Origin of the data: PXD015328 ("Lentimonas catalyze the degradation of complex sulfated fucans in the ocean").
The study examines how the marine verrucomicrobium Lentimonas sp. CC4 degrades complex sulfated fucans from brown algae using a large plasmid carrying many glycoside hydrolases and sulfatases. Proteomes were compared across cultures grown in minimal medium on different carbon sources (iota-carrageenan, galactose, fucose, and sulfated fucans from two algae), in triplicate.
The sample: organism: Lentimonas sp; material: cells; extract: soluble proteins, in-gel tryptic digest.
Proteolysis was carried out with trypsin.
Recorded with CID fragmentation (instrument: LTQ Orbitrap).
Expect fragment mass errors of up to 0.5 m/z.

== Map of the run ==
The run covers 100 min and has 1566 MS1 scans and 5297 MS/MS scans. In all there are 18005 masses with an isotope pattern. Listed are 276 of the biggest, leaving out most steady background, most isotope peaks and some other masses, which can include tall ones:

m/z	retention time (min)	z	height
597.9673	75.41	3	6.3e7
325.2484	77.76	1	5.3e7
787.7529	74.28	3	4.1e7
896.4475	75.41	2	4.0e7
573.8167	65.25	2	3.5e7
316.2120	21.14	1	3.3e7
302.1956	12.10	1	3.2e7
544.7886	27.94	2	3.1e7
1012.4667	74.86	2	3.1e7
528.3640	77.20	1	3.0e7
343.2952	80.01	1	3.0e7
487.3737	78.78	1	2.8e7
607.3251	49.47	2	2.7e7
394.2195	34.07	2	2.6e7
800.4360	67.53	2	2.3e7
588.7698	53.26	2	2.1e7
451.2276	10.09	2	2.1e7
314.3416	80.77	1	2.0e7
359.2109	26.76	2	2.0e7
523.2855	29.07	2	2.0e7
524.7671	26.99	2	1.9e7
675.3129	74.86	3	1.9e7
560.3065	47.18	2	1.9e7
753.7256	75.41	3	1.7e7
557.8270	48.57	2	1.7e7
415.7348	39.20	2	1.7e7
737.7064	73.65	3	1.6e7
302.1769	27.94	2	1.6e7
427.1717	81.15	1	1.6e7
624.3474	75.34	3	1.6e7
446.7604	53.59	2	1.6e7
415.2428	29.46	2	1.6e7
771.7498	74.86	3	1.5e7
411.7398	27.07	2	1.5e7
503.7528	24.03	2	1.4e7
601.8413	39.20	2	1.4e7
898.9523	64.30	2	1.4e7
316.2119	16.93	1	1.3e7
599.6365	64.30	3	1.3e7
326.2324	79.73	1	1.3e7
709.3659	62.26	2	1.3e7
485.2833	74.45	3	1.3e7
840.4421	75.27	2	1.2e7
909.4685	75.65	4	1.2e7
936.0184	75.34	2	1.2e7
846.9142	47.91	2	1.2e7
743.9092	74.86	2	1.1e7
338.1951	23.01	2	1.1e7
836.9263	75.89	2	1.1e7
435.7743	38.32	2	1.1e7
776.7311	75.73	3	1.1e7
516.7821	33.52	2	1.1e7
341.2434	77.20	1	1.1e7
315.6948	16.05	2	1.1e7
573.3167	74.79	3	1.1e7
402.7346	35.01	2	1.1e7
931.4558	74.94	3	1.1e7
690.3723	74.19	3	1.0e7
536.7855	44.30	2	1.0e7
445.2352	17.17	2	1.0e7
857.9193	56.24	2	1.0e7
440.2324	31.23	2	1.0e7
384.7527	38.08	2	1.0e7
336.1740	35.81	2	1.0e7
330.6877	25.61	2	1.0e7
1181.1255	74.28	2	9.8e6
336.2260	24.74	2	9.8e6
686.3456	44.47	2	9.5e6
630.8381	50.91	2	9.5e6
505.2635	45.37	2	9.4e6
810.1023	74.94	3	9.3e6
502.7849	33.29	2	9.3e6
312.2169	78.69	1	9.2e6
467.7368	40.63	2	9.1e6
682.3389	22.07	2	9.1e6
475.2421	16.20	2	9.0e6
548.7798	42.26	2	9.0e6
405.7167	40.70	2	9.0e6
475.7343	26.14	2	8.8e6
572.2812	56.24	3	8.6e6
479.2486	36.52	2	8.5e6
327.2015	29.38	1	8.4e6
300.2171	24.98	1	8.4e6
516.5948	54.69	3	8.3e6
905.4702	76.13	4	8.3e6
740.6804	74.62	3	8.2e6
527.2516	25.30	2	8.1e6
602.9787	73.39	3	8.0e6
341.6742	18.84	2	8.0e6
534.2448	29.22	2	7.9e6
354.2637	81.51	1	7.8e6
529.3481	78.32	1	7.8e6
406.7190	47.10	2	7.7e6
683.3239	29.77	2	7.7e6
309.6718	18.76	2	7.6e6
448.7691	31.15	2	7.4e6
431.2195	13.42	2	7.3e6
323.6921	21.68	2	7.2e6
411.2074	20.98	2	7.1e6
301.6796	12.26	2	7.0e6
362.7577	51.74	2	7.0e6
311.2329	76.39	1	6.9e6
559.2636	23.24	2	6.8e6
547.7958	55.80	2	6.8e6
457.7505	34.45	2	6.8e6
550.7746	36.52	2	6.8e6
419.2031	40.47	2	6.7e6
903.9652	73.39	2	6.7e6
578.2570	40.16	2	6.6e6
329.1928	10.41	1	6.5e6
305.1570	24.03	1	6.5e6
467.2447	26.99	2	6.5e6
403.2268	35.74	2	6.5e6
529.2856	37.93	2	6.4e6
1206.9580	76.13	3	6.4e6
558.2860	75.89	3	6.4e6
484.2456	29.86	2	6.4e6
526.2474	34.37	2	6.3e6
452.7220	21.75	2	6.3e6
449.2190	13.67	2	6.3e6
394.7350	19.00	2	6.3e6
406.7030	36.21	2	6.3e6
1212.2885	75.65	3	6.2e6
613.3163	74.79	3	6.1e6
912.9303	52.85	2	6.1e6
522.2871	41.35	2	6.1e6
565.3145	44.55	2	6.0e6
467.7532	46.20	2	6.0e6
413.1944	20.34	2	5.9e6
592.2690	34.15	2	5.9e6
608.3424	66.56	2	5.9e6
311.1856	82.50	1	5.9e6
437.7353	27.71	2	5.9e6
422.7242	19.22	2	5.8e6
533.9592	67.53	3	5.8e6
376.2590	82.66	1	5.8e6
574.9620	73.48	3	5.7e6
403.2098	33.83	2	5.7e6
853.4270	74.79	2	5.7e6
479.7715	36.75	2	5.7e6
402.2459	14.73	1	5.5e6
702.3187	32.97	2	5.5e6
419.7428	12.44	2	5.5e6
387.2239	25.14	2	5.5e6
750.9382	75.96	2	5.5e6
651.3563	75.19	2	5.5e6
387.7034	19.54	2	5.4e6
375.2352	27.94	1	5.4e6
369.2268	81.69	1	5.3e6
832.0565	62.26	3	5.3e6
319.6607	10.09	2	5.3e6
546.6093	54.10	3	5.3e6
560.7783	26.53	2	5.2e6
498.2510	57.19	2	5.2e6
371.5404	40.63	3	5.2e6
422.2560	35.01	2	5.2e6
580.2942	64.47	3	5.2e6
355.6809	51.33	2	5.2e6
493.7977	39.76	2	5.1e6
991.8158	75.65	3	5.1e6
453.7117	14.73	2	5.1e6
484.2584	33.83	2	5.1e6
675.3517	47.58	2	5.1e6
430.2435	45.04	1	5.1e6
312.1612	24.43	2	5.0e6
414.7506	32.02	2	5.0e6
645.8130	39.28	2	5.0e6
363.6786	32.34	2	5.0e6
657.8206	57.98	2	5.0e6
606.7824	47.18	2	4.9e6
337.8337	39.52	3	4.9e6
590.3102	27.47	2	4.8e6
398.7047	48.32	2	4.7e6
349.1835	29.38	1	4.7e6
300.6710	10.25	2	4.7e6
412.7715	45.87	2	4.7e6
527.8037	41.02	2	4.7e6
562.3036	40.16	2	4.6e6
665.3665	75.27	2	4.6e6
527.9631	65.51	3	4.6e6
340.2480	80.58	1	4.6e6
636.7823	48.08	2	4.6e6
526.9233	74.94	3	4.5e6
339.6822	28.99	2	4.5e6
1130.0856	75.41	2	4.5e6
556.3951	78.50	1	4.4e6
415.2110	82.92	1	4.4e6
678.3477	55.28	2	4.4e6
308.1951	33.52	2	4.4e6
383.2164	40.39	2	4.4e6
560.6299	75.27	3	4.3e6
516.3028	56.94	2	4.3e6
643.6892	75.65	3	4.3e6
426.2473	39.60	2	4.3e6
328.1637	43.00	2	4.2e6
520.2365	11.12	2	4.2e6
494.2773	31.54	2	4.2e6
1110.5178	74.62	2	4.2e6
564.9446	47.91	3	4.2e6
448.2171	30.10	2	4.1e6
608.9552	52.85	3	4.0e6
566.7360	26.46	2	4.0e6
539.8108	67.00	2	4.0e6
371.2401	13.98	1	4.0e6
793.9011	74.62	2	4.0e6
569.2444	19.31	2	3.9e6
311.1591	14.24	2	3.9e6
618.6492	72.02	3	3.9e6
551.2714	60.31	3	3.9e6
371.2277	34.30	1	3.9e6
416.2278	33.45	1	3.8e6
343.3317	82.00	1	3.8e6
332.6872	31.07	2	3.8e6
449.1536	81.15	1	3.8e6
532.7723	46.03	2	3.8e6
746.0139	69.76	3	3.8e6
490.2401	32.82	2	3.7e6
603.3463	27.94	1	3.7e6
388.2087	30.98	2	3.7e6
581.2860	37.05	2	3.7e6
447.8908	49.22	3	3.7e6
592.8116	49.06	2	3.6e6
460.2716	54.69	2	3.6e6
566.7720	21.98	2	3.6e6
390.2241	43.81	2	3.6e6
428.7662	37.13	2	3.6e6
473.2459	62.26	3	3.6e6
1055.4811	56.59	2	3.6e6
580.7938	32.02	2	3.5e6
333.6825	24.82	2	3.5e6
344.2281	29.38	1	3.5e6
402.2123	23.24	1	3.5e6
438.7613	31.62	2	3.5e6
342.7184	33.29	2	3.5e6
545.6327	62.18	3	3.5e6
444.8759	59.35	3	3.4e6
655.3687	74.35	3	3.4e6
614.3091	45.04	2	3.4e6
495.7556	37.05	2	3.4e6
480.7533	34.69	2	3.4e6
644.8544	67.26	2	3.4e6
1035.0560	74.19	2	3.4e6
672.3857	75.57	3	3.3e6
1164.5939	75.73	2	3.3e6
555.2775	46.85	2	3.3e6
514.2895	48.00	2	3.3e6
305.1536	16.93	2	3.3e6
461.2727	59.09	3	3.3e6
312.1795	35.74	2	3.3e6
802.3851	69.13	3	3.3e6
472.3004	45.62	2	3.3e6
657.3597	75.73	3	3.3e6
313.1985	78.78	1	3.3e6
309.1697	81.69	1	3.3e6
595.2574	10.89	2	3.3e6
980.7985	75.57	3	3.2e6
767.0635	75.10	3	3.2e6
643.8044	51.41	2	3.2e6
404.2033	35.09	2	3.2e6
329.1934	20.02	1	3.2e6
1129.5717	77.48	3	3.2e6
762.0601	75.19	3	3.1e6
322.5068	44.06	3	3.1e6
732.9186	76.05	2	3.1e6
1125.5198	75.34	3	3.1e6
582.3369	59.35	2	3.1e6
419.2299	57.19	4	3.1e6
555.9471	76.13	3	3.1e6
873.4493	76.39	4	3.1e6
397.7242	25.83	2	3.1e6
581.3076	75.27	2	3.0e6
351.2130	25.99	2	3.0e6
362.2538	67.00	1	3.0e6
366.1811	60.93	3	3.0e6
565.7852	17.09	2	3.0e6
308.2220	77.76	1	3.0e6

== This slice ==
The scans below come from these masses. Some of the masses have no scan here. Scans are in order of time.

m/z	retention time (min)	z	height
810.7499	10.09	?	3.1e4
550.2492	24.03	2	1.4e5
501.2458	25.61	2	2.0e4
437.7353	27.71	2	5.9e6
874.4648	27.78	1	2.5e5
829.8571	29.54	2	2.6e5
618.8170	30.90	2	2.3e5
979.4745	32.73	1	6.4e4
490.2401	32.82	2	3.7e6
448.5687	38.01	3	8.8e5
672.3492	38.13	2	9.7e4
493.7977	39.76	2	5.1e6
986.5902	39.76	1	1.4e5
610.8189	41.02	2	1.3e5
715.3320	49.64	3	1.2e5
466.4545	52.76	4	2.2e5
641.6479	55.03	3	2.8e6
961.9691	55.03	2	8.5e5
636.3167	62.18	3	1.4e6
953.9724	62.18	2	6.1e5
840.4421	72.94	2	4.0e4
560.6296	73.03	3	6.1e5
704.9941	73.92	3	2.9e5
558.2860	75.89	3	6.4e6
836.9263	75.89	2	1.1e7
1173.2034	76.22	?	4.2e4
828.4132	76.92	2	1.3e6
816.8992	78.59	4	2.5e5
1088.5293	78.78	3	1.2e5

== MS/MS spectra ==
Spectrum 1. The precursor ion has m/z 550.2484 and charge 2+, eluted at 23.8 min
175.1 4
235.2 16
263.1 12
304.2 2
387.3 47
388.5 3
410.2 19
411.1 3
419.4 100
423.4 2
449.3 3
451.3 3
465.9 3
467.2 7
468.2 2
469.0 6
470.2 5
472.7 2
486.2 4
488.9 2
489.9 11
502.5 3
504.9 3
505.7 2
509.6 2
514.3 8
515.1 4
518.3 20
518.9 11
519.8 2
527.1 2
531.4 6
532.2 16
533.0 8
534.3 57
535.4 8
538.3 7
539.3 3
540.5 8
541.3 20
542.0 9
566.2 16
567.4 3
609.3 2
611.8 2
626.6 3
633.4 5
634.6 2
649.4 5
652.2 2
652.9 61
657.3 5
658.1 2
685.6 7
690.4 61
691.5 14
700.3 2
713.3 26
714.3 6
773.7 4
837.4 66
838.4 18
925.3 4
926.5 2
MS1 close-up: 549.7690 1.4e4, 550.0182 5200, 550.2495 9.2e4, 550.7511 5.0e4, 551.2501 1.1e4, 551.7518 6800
Putative IDs:
- YVM(+15.99)GVM(+15.99)PDR - 99%
Explained peaks: 419.4 -> y7 2+; 837.4 -> y7; 690.4 -> y6; 534.3 -> y4; 387.3 -> y3; 713.3 -> b6; 541.3 -> precursor-H2O 2+; 410.2 -> b3; 838.4 -> y7 isotope; 566.2 -> b5; 235.2 -> a2; 691.5 -> y6 isotope; 263.1 -> b2; 535.4 -> y4 isotope; 467.2 -> b4; 538.3 -> a5; 714.3 -> b6 isotope; 633.4 -> y5; 925.3 -> b8; 175.1 -> y1; 449.3 -> b4-H2O; 567.4 -> b5 isotope; 411.1 -> b3 isotope; 926.5 -> b8 isotope; 468.2 -> b4 isotope; 634.6 -> y5 isotope

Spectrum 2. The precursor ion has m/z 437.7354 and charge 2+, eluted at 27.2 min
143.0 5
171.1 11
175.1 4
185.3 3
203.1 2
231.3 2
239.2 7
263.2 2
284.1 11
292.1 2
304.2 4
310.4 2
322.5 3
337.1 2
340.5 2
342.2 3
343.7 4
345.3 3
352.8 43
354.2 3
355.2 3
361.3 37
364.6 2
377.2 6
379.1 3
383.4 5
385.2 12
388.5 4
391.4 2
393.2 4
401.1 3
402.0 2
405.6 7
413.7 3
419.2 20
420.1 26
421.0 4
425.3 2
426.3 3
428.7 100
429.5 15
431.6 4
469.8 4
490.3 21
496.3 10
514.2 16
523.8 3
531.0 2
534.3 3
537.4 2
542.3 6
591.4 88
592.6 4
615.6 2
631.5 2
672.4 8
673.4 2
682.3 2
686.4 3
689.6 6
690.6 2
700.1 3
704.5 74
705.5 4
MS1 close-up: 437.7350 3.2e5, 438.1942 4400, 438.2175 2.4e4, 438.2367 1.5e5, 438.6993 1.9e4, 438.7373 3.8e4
Putative IDs:
- GIITEGER - 98%
Explained peaks: 428.7 -> precursor-H2O 2+; 591.4 -> y5; 704.5 -> y6; 352.8 -> y6 2+; 361.3 -> y3; 490.3 -> y4; 514.2 -> b5; 385.2 -> b4; 284.1 -> b3; 171.1 -> b2; 496.3 -> b5-H2O; 304.2 -> y2; 705.5 -> y6 isotope; 592.6 -> y5 isotope; 175.1 -> y1; 686.4 -> y6-H2O; 682.3 -> b7-H2O

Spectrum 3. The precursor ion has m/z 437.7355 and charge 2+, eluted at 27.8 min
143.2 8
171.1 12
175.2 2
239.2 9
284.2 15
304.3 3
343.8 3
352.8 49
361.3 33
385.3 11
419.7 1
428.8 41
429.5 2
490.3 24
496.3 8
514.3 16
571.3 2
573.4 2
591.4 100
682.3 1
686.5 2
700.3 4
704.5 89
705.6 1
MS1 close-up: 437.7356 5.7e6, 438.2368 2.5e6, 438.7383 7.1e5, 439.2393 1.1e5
The same precursor as scan 2. Recurring here: scan 2's b5, y1, y2, y3, y4, y5, y6 and y6 2+.
Putative IDs:
- GIITEGER - 99%
Explained peaks: 591.4 -> y5; 704.5 -> y6; 352.8 -> y6 2+; 428.8 -> precursor-H2O 2+; 361.3 -> y3; 490.3 -> y4; 514.3 -> b5; 284.2 -> b3; 171.1 -> b2; 385.3 -> b4; 496.3 -> b5-H2O; 143.2 -> a2; 700.3 -> b7; 304.3 -> y2; 343.8 -> y6-H2O 2+; 175.2 -> y1; 571.3 -> b6; 705.6 -> y6 isotope

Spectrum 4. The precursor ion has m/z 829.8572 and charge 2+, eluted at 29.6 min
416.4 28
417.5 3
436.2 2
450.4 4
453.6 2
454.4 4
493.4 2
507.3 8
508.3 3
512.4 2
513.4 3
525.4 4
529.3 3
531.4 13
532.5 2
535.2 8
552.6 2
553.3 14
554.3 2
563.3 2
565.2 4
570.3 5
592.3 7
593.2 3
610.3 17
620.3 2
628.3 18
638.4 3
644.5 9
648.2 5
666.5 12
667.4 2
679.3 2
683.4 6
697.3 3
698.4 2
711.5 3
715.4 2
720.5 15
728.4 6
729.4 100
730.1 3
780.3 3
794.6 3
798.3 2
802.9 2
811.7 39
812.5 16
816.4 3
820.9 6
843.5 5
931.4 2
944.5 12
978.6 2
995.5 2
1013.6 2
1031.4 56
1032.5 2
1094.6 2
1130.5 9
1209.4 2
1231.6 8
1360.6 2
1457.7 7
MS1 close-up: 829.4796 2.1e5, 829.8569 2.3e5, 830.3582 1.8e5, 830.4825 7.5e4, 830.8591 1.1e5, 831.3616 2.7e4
Putative IDs:
- SNPETVSTDYDTSDK - 99%
Explained peaks: 729.4 -> y13 2+; 1031.4 -> y9; 628.3 -> b6; 610.3 -> b6-H2O; 720.5 -> y13-H2O 2+; 944.5 -> y8; 1130.5 -> y10; 507.3 -> y9-H2O 2+; 1231.6 -> y11; 1457.7 -> y13; 728.4 -> y6; 843.5 -> y7; 450.4 -> y4; 565.2 -> y5; 697.3 -> b7-H2O; 816.4 -> b8; 529.3 -> b5; 1209.4 -> b11; 798.3 -> b8-H2O; 931.4 -> b9; 1032.5 -> y9 isotope; 1013.6 -> y9-H2O; 715.4 -> b7; 1360.6 -> y12; 1094.6 -> b10

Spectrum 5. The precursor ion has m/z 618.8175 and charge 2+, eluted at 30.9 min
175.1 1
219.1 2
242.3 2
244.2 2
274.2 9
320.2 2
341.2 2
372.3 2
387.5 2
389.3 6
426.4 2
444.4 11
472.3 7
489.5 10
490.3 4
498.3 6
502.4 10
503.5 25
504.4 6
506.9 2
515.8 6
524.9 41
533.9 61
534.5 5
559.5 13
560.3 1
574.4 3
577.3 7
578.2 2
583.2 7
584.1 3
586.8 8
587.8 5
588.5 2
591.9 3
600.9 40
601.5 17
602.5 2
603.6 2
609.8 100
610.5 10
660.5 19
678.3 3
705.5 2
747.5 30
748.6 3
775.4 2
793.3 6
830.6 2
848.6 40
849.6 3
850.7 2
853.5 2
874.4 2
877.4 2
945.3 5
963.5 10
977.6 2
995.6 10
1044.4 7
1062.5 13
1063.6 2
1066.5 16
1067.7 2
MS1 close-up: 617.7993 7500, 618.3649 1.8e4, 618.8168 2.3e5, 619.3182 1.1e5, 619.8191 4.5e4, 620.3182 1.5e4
Putative IDs:
- AVAM(+15.99)TSTDGLVR - 99%
Explained peaks: 609.8 -> precursor-H2O 2+; 533.9 -> y10 2+; 524.9 -> y10-H2O 2+; 848.6 -> y8; 747.5 -> y7; 660.5 -> y6; 1066.5 -> y10; 559.5 -> y5; 1062.5 -> b11; 444.4 -> y4; 963.5 -> b10; 995.6 -> y9; 489.5 -> y9-H2O 2+; 274.2 -> y2; 577.3 -> b6; 472.3 -> b5-H2O; 389.3 -> b4; 498.3 -> y9 2+; 793.3 -> b8; 849.6 -> y8 isotope; 678.3 -> b7; 748.6 -> y7 isotope; 830.6 -> y8-H2O; 1063.6 -> b11 isotope; 578.2 -> b6 isotope; 560.3 -> y5 isotope

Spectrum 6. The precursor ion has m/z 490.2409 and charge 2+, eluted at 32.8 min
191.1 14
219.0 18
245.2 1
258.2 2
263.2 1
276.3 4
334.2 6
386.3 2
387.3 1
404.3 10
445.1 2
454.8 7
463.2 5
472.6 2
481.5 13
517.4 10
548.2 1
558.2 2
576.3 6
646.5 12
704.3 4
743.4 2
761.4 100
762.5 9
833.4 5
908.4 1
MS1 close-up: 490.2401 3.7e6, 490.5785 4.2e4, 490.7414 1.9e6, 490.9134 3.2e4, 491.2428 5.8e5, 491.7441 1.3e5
Putative IDs:
- AFDEIQEK - 99%
Explained peaks: 761.4 -> y6; 219.0 -> b2; 191.1 -> a2; 481.5 -> precursor-H2O 2+; 646.5 -> y5; 517.4 -> y4; 404.3 -> y3; 762.5 -> y6 isotope; 454.8 -> y7 2+; 334.2 -> b3; 576.3 -> b5; 463.2 -> b4; 833.4 -> b7; 276.3 -> y2; 704.3 -> b6; 558.2 -> b5-H2O; 743.4 -> y6-H2O

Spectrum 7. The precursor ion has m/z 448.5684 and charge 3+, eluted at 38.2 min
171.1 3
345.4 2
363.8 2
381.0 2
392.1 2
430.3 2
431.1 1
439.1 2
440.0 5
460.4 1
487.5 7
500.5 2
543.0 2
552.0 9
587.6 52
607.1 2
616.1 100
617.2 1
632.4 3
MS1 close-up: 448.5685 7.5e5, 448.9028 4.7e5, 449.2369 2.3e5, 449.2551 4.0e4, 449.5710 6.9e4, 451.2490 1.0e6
Putative IDs:
- LGAENVKGDDVAR - 99%
Explained peaks: 616.1 -> y12 2+; 587.6 -> y11 2+; 552.0 -> y10 2+; 487.5 -> y9 2+; 632.4 -> y6; 171.1 -> b2; 430.3 -> y8 2+; 392.1 -> y11 3+; 381.0 -> y7 2+; 345.4 -> y3; 607.1 -> y12-H2O 2+; 460.4 -> y4

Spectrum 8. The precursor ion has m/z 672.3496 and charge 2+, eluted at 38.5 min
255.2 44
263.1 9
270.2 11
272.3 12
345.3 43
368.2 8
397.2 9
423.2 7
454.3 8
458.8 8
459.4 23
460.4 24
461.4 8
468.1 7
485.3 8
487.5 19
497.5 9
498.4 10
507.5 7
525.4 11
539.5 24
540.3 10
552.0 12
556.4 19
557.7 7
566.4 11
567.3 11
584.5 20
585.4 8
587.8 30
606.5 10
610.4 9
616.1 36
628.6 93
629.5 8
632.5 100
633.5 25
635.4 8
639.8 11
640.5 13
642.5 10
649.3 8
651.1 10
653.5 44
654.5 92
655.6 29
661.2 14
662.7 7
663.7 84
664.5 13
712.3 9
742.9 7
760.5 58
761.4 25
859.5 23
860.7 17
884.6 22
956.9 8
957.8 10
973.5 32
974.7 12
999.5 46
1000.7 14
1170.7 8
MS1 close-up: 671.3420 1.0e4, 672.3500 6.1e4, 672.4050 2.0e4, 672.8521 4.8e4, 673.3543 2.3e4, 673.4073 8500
The same neutral mass as scan 7, in a different charge state and at about the same time. Recurring here: scan 7's y3, y4, y6, y9 2+, y10 2+, y11 2+ and y12 2+.
Putative IDs:
- LGAENVKGDDVAR - 99%
Explained peaks: 632.5 -> y6; 663.7 -> precursor-H2O 2+; 760.5 -> y7; 999.5 -> b10; 345.3 -> y3; 616.1 -> y12 2+; 973.5 -> y9; 587.8 -> y11 2+; 761.4 -> y7 isotope; 633.5 -> y6 isotope; 460.4 -> y4; 859.5 -> y8; 884.6 -> b9; 584.5 -> b6; 487.5 -> y9 2+; 1000.7 -> b10 isotope; 974.7 -> y9 isotope; 552.0 -> y10 2+; 567.3 -> b6-NH3; 566.4 -> b6-H2O; 485.3 -> b5; 461.4 -> y4 isotope; 585.4 -> b6 isotope; 468.1 -> b5-NH3

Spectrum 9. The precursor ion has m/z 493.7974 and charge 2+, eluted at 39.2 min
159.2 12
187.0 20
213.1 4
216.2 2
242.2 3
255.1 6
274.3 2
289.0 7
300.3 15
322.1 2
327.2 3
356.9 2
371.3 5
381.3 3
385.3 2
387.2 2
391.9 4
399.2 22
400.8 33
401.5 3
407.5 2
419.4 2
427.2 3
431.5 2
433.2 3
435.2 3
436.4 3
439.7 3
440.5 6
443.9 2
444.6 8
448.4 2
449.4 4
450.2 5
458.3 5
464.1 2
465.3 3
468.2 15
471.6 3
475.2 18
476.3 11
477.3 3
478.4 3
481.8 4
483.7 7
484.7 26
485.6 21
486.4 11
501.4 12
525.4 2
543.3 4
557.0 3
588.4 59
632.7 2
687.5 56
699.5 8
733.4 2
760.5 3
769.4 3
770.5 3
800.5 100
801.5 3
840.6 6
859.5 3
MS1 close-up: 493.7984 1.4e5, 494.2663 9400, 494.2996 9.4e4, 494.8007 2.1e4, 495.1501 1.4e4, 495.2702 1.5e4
Putative IDs:
- SVIVSGPSLK - 99%
Explained peaks: 800.5 -> y8; 588.4 -> y6; 687.5 -> y7; 400.8 -> y8 2+; 484.7 -> precursor-H2O 2+; 399.2 -> b4; 187.0 -> b2; 468.2 -> b5-H2O; 300.3 -> b3; 501.4 -> y5; 159.2 -> a2; 486.4 -> b5; 699.5 -> a8; 840.6 -> b9; 371.3 -> a4; 543.3 -> b6; 381.3 -> b4-H2O; 801.5 -> y8 isotope; 525.4 -> b6-H2O

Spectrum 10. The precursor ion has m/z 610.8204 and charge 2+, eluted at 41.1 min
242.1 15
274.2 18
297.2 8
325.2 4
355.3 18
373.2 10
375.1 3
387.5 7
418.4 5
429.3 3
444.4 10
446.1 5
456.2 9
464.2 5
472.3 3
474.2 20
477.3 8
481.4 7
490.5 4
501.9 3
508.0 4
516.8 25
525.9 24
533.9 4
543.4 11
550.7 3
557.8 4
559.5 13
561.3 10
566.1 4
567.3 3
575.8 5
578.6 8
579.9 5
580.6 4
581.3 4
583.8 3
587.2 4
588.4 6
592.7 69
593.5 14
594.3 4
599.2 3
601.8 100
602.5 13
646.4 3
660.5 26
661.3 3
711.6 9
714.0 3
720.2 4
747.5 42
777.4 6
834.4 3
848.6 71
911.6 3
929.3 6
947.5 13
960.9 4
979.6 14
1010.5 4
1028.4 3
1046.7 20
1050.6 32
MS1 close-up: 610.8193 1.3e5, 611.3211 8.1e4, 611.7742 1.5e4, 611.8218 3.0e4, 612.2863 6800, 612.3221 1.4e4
Relative to scan 5, this peptide measures about 15.99 Da lighter. Recurring here: that scan's y2, y4, y5, y6, y7 and y8. Moved by the same mass: that scan's b4 to 373.2, b6 to 561.3, b8 to 777.4, b10 to 947.5, b11 to 1046.7.
Putative IDs:
- AVAMTSTDGLVR - 99%
Explained peaks: 601.8 -> precursor-H2O 2+; 848.6 -> y8; 747.5 -> y7; 1050.6 -> y10; 660.5 -> y6; 525.9 -> y10 2+; 1046.7 -> b11; 474.2 -> b5; 274.2 -> y2; 355.3 -> b4-H2O; 242.1 -> b3; 979.6 -> y9; 947.5 -> b10; 559.5 -> y5; 543.4 -> b6-H2O; 561.3 -> b6; 444.4 -> y4; 373.2 -> b4; 456.2 -> b5-H2O; 387.5 -> y3; 777.4 -> b8; 490.5 -> y9 2+; 661.3 -> y6 isotope; 834.4 -> b9

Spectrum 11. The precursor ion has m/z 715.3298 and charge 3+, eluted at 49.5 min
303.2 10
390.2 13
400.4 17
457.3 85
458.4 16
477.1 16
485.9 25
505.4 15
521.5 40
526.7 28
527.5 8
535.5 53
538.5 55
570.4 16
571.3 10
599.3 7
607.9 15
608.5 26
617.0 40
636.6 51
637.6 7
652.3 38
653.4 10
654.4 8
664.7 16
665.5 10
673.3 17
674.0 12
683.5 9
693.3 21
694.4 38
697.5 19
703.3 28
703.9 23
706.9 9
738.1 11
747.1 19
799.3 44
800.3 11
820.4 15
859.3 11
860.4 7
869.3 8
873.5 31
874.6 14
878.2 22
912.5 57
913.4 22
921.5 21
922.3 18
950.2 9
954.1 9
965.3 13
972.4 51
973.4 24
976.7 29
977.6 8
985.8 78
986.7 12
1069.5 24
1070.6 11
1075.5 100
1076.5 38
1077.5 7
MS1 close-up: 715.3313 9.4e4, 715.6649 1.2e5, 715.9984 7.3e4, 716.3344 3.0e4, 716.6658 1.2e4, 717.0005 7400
Putative IDs:
- SNGGKESVNPVYLM(+15.99)M(+15.99)DSGAR - 99%
Explained peaks: 1075.5 -> y9; 985.8 -> b19 2+; 912.5 -> y8; 538.5 -> y9 2+; 535.5 -> b11 2+; 636.6 -> y11 2+; 972.4 -> y18 2+; 799.3 -> y7; 617.0 -> b12 2+; 1076.5 -> y9 isotope; 652.3 -> y6; 873.5 -> b9; 485.9 -> b10 2+; 1069.5 -> b11; 913.4 -> y8 isotope; 878.2 -> b16 2+; 921.5 -> b17 2+; 693.3 -> y12 2+; 747.1 -> b14 2+; 400.4 -> y7 2+; 673.3 -> b13 2+; 820.4 -> b15 2+; 505.4 -> y5; 607.9 -> b12-H2O 2+; 874.6 -> b9 isotope; 390.2 -> y4; 800.3 -> y7 isotope; 1070.6 -> b11 isotope; 303.2 -> y3; 653.4 -> y6 isotope; 950.2 -> b18 2+

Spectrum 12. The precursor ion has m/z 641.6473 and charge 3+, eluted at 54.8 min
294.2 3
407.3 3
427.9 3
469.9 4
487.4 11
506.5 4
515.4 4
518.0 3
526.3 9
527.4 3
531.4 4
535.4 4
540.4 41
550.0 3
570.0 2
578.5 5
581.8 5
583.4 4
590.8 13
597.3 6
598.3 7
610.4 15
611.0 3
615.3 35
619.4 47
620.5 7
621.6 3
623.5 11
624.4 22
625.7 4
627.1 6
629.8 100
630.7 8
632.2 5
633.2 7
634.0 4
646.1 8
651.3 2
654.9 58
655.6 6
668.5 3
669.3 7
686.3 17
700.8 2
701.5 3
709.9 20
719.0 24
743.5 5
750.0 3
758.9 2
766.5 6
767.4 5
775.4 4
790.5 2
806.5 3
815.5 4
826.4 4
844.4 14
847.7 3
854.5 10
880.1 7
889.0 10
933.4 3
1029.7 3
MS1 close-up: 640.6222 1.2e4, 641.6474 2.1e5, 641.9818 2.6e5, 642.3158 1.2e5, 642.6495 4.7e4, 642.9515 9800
Putative IDs:
- GDNSLQAGTPQSFNVLM(+15.99)K - 99%
Explained peaks: 654.9 -> y12 2+; 619.4 -> y11 2+; 540.4 -> y9 2+; 615.3 -> b6; 719.0 -> y13 2+; 686.3 -> b7; 610.4 -> y11-H2O 2+; 844.4 -> b9; 590.8 -> y10 2+; 487.4 -> b5; 889.0 -> b17 2+; 854.5 -> y7; 526.3 -> b11-H2O 2+; 598.3 -> b6-NH3; 669.3 -> b7-NH3; 826.4 -> b9-H2O; 775.4 -> y14 2+; 407.3 -> y3; 294.2 -> y2; 758.9 -> b15 2+

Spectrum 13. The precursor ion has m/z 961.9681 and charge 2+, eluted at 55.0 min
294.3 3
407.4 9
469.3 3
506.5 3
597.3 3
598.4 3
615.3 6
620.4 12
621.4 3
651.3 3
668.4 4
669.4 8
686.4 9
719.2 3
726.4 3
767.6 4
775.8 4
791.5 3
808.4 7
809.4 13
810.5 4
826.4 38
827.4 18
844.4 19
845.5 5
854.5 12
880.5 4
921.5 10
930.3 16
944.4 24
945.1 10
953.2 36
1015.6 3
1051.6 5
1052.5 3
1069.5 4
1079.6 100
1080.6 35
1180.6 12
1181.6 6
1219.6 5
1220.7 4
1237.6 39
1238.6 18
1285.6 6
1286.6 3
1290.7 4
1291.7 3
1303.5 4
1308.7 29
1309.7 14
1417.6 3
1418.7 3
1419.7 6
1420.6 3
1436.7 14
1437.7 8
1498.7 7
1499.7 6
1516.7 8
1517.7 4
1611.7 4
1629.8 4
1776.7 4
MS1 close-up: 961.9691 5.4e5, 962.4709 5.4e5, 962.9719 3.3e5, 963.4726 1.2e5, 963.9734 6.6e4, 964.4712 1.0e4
The same neutral mass as scan 12, in a different charge state and at about the same time. Recurring here: scan 12's b6, b7, b9, y2, y3 and y7.
Putative IDs:
- GDNSLQAGTPQSFNVLM(+15.99)K - 99%
Explained peaks: 1079.6 -> y9; 1237.6 -> y11; 826.4 -> b9-H2O; 953.2 -> precursor-H2O 2+; 1080.6 -> y9 isotope; 1308.7 -> y12; 844.4 -> b9; 827.4 -> b9-H2O isotope; 1238.6 -> y11 isotope; 1309.7 -> y12 isotope; 1436.7 -> y13; 620.4 -> y5; 1180.6 -> y10; 854.5 -> y7; 686.4 -> b7; 407.4 -> y3; 1516.7 -> b15; 669.4 -> b7-NH3; 1437.7 -> y13 isotope; 1498.7 -> b15-H2O; 1419.7 -> y13-NH3; 615.3 -> b6; 1181.6 -> y10 isotope; 1285.6 -> b13-H2O; 1051.6 -> b11-H2O; 1219.6 -> y11-H2O; 845.5 -> b9 isotope; 1517.7 -> b15 isotope; 1290.7 -> y12-H2O; 668.4 -> b7-H2O; 1629.8 -> b16; 1220.7 -> y11-H2O isotope; 1303.5 -> b13; 1069.5 -> b11; 767.6 -> y6; 597.3 -> b6-H2O; 726.4 -> b8-NH3; 1418.7 -> y13-H2O; 469.3 -> b5-H2O; 294.3 -> y2; 621.4 -> y5 isotope; 506.5 -> y4; 1420.6 -> y13-NH3 isotope; 1417.6 -> b14

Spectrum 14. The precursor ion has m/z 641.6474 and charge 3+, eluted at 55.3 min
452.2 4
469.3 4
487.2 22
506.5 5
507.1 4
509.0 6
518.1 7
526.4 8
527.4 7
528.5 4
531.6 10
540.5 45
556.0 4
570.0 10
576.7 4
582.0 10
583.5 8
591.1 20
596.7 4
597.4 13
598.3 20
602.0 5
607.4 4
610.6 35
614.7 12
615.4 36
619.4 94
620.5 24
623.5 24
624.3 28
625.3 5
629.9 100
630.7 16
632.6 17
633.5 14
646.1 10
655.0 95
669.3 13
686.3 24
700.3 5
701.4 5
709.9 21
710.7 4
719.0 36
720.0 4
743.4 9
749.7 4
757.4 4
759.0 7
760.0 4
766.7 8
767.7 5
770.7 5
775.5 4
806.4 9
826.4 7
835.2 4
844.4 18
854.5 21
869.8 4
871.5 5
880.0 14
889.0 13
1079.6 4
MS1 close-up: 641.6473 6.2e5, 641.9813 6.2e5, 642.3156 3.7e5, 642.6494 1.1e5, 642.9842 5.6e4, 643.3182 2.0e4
The same precursor as scan 12 and at about the same time. The peaks in common include scan 12's b17 2+, y7, y9 2+, y10 2+, y11 2+, y12 2+, y13 2+ and y14 2+.
Putative IDs:
- GDNSLQAGTPQSFNVLM(+15.99)K - 99%
Explained peaks: 655.0 -> y12 2+; 619.4 -> y11 2+; 540.5 -> y9 2+; 719.0 -> y13 2+; 615.4 -> b6; 610.6 -> y11-H2O 2+; 686.3 -> b7; 487.2 -> b5; 854.5 -> y7; 591.1 -> y10 2+; 598.3 -> b6-NH3; 844.4 -> b9; 880.0 -> b17-H2O 2+; 889.0 -> b17 2+; 669.3 -> b7-NH3; 597.4 -> b6-H2O; 582.0 -> y10-H2O 2+; 570.0 -> b12-H2O 2+; 743.4 -> b8; 806.4 -> b16-H2O 2+; 759.0 -> b15 2+; 506.5 -> y4; 775.5 -> y14 2+; 469.3 -> b5-H2O; 1079.6 -> y9

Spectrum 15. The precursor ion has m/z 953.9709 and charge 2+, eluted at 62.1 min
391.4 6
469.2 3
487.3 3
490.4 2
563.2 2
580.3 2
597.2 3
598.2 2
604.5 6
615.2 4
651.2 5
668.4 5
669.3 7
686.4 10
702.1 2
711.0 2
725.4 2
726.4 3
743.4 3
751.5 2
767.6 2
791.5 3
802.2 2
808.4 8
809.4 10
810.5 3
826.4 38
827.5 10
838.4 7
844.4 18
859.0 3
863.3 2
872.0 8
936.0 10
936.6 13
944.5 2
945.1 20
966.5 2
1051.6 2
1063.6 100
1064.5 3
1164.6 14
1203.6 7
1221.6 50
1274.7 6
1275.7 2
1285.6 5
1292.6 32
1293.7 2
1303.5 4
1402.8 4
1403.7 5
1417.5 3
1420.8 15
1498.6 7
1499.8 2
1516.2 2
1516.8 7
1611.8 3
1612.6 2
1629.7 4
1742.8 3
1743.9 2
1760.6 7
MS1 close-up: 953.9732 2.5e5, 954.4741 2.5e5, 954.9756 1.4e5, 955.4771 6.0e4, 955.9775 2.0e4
Compared with scan 12, this peptide measures about 15.99 Da lighter. Recurring here: that scan's b5, b6, b7 and b9. Shifted by that mass, divided by the ion's charge: scan 12's y3 to 391.4, y7 to 838.4, y13 2+ to 711.0.
Putative IDs:
- GDNSLQAGTPQSFNVLMK - 99%
Explained peaks: 1063.6 -> y9; 1221.6 -> y11; 826.4 -> b9-H2O; 1292.6 -> y12; 945.1 -> precursor-H2O 2+; 844.4 -> b9; 1420.8 -> y13; 1164.6 -> y10; 827.5 -> b9-H2O isotope; 686.4 -> b7; 1498.6 -> b15-H2O; 669.3 -> b7-NH3; 1203.6 -> y11-H2O; 838.4 -> y7; 1274.7 -> y12-H2O; 604.5 -> y5; 391.4 -> y3; 668.4 -> b7-H2O; 1285.6 -> b13-H2O; 1403.7 -> y13-NH3; 615.2 -> b6; 1402.8 -> y13-H2O; 1303.5 -> b13; 1629.7 -> b16; 726.4 -> b8-NH3; 1064.5 -> y9 isotope; 1742.8 -> b17-H2O; 743.4 -> b8; 487.3 -> b5; 1611.8 -> b16-H2O; 469.2 -> b5-H2O; 859.0 -> y16-H2O 2+; 597.2 -> b6-H2O; 711.0 -> y13 2+; 490.4 -> y4; 1293.7 -> y12 isotope; 1051.6 -> b11-H2O; 751.5 -> y6; 725.4 -> b8-H2O; 1612.6 -> b16-H2O isotope; 966.5 -> y8

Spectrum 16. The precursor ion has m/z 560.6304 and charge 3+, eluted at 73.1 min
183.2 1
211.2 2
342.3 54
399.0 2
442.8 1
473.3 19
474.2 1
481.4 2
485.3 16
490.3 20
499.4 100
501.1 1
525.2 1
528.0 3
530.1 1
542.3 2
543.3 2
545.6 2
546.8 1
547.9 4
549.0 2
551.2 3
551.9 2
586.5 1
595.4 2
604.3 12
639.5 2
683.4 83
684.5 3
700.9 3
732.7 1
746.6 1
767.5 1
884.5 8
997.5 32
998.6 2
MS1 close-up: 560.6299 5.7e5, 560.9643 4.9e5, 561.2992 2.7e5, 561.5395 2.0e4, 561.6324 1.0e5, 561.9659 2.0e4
Putative IDs:
- GVFHVTEGGLPIPNDK - 90%
Explained peaks: 499.4 -> b10 2+; 683.4 -> y6; 342.3 -> y6 2+; 997.5 -> b10; 490.3 -> b10-H2O 2+; 473.3 -> y4; 604.3 -> b12 2+; 884.5 -> b9; 547.9 -> b11 2+; 684.5 -> y6 isotope; 700.9 -> b14-H2O 2+; 998.6 -> b10 isotope; 474.2 -> y4 isotope

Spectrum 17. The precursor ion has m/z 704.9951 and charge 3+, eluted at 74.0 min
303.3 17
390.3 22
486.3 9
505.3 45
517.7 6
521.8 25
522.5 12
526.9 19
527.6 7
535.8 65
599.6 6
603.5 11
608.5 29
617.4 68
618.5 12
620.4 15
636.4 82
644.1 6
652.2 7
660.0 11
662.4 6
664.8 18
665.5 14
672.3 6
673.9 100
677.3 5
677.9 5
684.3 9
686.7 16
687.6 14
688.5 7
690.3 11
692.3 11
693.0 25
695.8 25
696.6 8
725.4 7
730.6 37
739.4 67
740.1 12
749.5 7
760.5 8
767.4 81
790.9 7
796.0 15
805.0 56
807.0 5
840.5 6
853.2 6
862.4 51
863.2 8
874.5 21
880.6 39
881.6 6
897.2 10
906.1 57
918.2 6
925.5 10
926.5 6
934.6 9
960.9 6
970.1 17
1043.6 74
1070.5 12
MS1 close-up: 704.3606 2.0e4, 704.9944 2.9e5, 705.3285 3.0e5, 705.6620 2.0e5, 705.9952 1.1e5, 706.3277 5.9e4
Against scan 11, this peptide measures about 31.00 Da lighter. Shared peaks include that scan's b10 2+, b11 2+, b12 2+, y3, y4 and y5. Moved by the same mass, divided by the ion's charge: scan 11's b15 2+ to 805.0, b16 2+ to 862.4, b17 2+ to 906.1, b18 2+ to 934.6, b19 2+ to 970.1.
Putative IDs:
- SN(+0.98)GGKESVNPVYLMMDSGAR - 85%
Explained peaks: 673.9 -> b13 2+; 636.4 -> y6; 767.4 -> y7; 1043.6 -> y9; 617.4 -> b12 2+; 739.4 -> b14 2+; 535.8 -> b11 2+; 906.1 -> b17 2+; 805.0 -> b15 2+; 862.4 -> b16 2+; 505.3 -> y5; 880.6 -> y8; 730.6 -> b14-H2O 2+; 608.5 -> b12-H2O 2+; 390.3 -> y4; 874.5 -> b9; 526.9 -> b11-H2O 2+; 303.3 -> y3; 970.1 -> b19 2+; 620.4 -> y11 2+; 796.0 -> b15-H2O 2+; 522.5 -> y9 2+; 1070.5 -> b11; 897.2 -> b17-H2O 2+; 925.5 -> b18-H2O 2+; 486.3 -> b10 2+; 934.6 -> b18 2+; 760.5 -> b8; 749.5 -> y7-H2O; 881.6 -> y8 isotope

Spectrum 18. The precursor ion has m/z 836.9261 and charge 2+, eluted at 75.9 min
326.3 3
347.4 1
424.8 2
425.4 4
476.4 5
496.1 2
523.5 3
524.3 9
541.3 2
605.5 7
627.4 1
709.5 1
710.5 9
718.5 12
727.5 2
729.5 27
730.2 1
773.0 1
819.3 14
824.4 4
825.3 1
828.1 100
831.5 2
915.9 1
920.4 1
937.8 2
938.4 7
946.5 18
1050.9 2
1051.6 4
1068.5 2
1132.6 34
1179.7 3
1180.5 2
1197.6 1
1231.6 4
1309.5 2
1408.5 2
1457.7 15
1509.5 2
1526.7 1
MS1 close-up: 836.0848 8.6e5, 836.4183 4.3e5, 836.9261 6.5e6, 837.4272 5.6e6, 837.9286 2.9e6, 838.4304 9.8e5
Putative IDs:
- QSPEVWDILEEVTK - 99%
Explained peaks: 828.1 -> precursor-H2O 2+; 1132.6 -> y9; 729.5 -> y12 2+; 946.5 -> y8; 1457.7 -> y12; 718.5 -> y6; 710.5 -> b6-NH3; 524.3 -> b5-NH3; 605.5 -> y5; 938.4 -> b8-NH3; 476.4 -> y4; 824.4 -> b7-H2O; 1231.6 -> y10; 1051.6 -> b9-NH3; 425.4 -> b4-NH3; 1179.7 -> b10-H2O; 541.3 -> b5; 1197.6 -> b10

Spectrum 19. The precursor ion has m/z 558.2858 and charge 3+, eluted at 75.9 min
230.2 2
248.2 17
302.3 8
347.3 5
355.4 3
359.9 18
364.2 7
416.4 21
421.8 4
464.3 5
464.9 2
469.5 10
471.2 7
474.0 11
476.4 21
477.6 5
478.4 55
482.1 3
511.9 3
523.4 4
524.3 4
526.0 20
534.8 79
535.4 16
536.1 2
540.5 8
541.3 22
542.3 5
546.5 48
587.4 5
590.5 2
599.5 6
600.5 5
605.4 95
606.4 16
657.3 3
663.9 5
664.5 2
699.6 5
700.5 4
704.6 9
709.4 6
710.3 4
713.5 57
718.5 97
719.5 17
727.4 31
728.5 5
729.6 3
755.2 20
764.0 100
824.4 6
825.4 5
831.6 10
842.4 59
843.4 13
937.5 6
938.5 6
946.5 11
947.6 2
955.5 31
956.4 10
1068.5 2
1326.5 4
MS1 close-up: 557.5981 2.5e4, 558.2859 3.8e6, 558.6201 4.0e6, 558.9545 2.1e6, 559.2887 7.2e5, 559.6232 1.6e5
The same neutral mass as scan 18, at another charge and at about the same time. Recurring here: that scan's b5, y4, y5, y6 and y8.
Putative IDs:
- QSPEVWDILEEVTK - 99%
Explained peaks: 764.0 -> b13 2+; 718.5 -> y6; 605.4 -> y5; 534.8 -> b9 2+; 842.4 -> b7; 713.5 -> b12 2+; 478.4 -> b8 2+; 727.4 -> b6; 955.5 -> b8; 541.3 -> b5; 476.4 -> y4; 416.4 -> y7 2+; 526.0 -> b9-H2O 2+; 755.2 -> b13-H2O 2+; 359.9 -> y6 2+; 248.2 -> y2; 719.5 -> y6 isotope; 606.4 -> y5 isotope; 843.4 -> b7 isotope; 946.5 -> y8; 474.0 -> y8 2+; 831.6 -> y7; 956.4 -> b8 isotope; 469.5 -> b8-H2O 2+; 704.6 -> b12-H2O 2+; 938.5 -> b8-NH3; 599.5 -> b10 2+; 709.4 -> b6-H2O; 824.4 -> b7-H2O; 937.5 -> b8-H2O; 728.5 -> b6 isotope; 663.9 -> b11 2+; 347.3 -> y3; 477.6 -> y4 isotope; 587.4 -> y5-H2O; 542.3 -> b5 isotope; 523.4 -> b5-H2O; 1326.5 -> b11; 421.8 -> b7 2+; 230.2 -> y2-H2O; 590.5 -> b10-H2O 2+; 947.6 -> y8 isotope; 1068.5 -> b9; 464.9 -> y8-H2O 2+

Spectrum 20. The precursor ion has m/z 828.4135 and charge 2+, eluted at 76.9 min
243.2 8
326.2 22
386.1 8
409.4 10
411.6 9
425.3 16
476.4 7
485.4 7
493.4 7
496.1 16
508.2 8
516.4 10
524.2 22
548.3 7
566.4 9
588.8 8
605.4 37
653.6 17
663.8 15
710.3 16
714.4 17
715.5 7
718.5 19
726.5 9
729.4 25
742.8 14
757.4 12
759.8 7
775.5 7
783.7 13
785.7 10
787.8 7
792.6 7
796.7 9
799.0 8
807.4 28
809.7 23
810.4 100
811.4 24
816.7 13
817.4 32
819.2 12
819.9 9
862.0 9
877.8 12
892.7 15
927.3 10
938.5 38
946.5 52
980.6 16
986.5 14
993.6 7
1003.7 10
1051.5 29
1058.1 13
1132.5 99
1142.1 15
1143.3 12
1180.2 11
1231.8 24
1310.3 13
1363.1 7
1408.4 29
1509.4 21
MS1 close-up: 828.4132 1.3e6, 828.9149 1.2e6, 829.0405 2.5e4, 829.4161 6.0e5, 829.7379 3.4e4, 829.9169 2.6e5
Against scan 19, this peptide measures about 17.02 Da lighter. Shared peaks include scan 19's y4, y5, y6 and y8. Shifted by that mass: that scan's b5 to 524.2, b6 to 710.3, b8 to 938.5, b9 to 1051.5.
Putative IDs:
- (-17.03)-QSPEVWDILEEVTK - 99%
Explained peaks: 1132.5 -> y9; 946.5 -> y8; 938.5 -> b8; 605.4 -> y5; 1051.5 -> b9; 807.4 -> b7-H2O; 729.4 -> y12 2+; 1231.8 -> y10; 524.2 -> b5; 718.5 -> y6; 496.1 -> a5; 710.3 -> b6; 425.3 -> b4; 819.2 -> precursor-H2O 2+; 476.4 -> y4

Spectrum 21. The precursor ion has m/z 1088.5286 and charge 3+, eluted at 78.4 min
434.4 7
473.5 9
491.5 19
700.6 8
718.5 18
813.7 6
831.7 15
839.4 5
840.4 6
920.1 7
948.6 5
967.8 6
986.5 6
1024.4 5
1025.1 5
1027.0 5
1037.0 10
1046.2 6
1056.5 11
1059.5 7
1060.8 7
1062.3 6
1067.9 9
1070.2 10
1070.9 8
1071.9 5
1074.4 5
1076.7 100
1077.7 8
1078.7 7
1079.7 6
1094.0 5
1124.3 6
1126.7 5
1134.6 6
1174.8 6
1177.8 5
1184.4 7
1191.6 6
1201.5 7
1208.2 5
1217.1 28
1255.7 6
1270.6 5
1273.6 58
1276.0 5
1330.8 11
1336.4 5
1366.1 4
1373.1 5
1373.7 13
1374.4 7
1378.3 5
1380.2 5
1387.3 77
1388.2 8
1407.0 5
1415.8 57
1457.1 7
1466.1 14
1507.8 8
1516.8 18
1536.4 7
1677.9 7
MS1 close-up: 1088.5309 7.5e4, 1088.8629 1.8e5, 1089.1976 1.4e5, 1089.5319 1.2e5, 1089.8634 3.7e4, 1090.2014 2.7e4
Putative IDs:
- NSGVEAVIEGVGDHALEYMTGGM(+15.99)VINLGTTGR - 90%
Explained peaks: 1076.7 -> y20 2+; 1387.3 -> b27 2+; 1273.6 -> b25 2+; 1415.8 -> b28 2+; 1217.1 -> b24 2+; 491.5 -> y5; 718.5 -> y7; 1516.8 -> b30 2+; 831.7 -> y8; 1466.1 -> b29 2+; 1056.5 -> b21-H2O 2+; 1330.8 -> b26 2+; 1037.0 -> b20 2+; 1067.9 -> y20-H2O 2+; 473.5 -> y5-H2O; 700.6 -> y7-H2O; 1507.8 -> b30-H2O 2+; 1677.9 -> b17; 434.4 -> y4; 1060.8 -> y10-NH3; 813.7 -> y8-H2O; 1134.6 -> y11; 1208.2 -> b24-H2O 2+; 1378.3 -> b27-H2O 2+

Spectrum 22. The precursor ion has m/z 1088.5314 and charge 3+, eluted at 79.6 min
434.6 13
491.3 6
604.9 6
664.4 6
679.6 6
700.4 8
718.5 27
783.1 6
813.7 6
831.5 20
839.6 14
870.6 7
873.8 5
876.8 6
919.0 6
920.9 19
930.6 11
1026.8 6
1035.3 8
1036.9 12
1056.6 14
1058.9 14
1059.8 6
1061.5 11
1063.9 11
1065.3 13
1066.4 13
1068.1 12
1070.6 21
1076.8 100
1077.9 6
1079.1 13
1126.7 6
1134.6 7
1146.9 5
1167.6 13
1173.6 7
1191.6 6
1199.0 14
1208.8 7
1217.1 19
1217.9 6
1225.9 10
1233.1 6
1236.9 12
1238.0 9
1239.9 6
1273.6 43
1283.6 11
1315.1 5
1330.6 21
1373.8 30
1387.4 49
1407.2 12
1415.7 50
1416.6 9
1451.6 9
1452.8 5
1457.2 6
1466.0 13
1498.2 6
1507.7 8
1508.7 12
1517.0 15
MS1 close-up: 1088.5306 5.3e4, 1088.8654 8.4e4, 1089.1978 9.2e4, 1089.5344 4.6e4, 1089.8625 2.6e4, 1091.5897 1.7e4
The same precursor as scan 21. Recurring here: that scan's b27 2+, b28 2+, b30 2+, y5, y7, y8, y11 and y20 2+.
Putative IDs:
- NSGVEAVIEGVGDHALEYMTGGM(+15.99)VINLGTTGR - 90%
Explained peaks: 1076.8 -> y20 2+; 1415.7 -> b28 2+; 1387.4 -> b27 2+; 1273.6 -> b25 2+; 718.5 -> y7; 1330.6 -> b26 2+; 831.5 -> y8; 1217.1 -> b24 2+; 1517.0 -> b30 2+; 839.6 -> b17 2+; 1056.6 -> b21-H2O 2+; 1167.6 -> b23 2+; 1036.9 -> b20 2+; 930.6 -> y9; 700.4 -> y7-H2O; 1507.7 -> b30-H2O 2+; 1134.6 -> y11; 1173.6 -> y12-H2O; 491.3 -> y5; 1191.6 -> y12; 813.7 -> y8-H2O

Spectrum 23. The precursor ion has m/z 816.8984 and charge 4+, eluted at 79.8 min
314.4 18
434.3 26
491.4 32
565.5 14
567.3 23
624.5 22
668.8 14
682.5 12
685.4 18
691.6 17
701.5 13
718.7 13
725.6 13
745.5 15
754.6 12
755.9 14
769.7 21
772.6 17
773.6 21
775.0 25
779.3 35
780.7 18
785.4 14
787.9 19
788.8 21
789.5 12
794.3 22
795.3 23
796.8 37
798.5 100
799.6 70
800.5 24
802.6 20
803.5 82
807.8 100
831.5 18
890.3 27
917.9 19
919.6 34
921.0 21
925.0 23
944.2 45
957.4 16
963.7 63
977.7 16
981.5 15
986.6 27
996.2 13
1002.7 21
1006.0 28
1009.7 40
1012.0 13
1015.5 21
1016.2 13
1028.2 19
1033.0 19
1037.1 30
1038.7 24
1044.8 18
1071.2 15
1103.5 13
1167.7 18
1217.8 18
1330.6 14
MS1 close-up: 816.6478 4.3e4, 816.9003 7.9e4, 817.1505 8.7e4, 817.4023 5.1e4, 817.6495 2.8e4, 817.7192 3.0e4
Putative IDs:
- NSGVEAVIEGVGDHALEYMTGGM(+15.99)VINLGTTGR with an M+1 precursor - 70%
- NSGVEAVIEGVGDHALEYM(+15.99)TGGMVINLGTTGR with an M+1 precursor - 15%
Explained peaks, assuming the first: 491.4 -> y5; 1037.1 -> b20 2+; 986.6 -> b19 2+; 434.3 -> y4; 775.0 -> b16 2+; 921.0 -> b18 2+; 1002.7 -> y29 3+; 1028.2 -> b20-H2O 2+; 1167.7 -> b23 2+; 831.5 -> y8; 1330.6 -> b26 2+

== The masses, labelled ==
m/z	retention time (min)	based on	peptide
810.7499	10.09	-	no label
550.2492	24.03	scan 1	YVM(+15.99)GVM(+15.99)PDR
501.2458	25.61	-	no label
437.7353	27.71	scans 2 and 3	GIITEGER
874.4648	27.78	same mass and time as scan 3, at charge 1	GIITEGER
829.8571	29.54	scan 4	SNPETVSTDYDTSDK
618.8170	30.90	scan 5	AVAM(+15.99)TSTDGLVR
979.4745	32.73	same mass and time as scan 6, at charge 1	AFDEIQEK
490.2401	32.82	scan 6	AFDEIQEK
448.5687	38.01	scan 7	LGAENVKGDDVAR
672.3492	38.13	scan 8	LGAENVKGDDVAR
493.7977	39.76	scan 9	SVIVSGPSLK
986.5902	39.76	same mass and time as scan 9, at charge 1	SVIVSGPSLK
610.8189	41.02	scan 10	AVAMTSTDGLVR
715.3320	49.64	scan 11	SNGGKESVNPVYLM(+15.99)M(+15.99)DSGAR
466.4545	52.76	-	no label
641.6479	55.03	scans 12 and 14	GDNSLQAGTPQSFNVLM(+15.99)K
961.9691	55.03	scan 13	GDNSLQAGTPQSFNVLM(+15.99)K
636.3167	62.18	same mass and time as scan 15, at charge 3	GDNSLQAGTPQSFNVLMK
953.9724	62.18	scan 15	GDNSLQAGTPQSFNVLMK
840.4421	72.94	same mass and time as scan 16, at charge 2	GVFHVTEGGLPIPNDK
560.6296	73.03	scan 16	GVFHVTEGGLPIPNDK
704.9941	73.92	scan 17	SN(+0.98)GGKESVNPVYLMMDSGAR
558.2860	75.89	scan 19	QSPEVWDILEEVTK
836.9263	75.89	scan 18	QSPEVWDILEEVTK
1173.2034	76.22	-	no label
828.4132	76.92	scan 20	(-17.03)-QSPEVWDILEEVTK
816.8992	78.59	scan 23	NSGVEAVIEGVGDHALEYMTGGM(+15.99)VINLGTTGR with an M+1 precursor (site uncertain)
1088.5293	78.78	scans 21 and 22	NSGVEAVIEGVGDHALEYMTGGM(+15.99)VINLGTTGR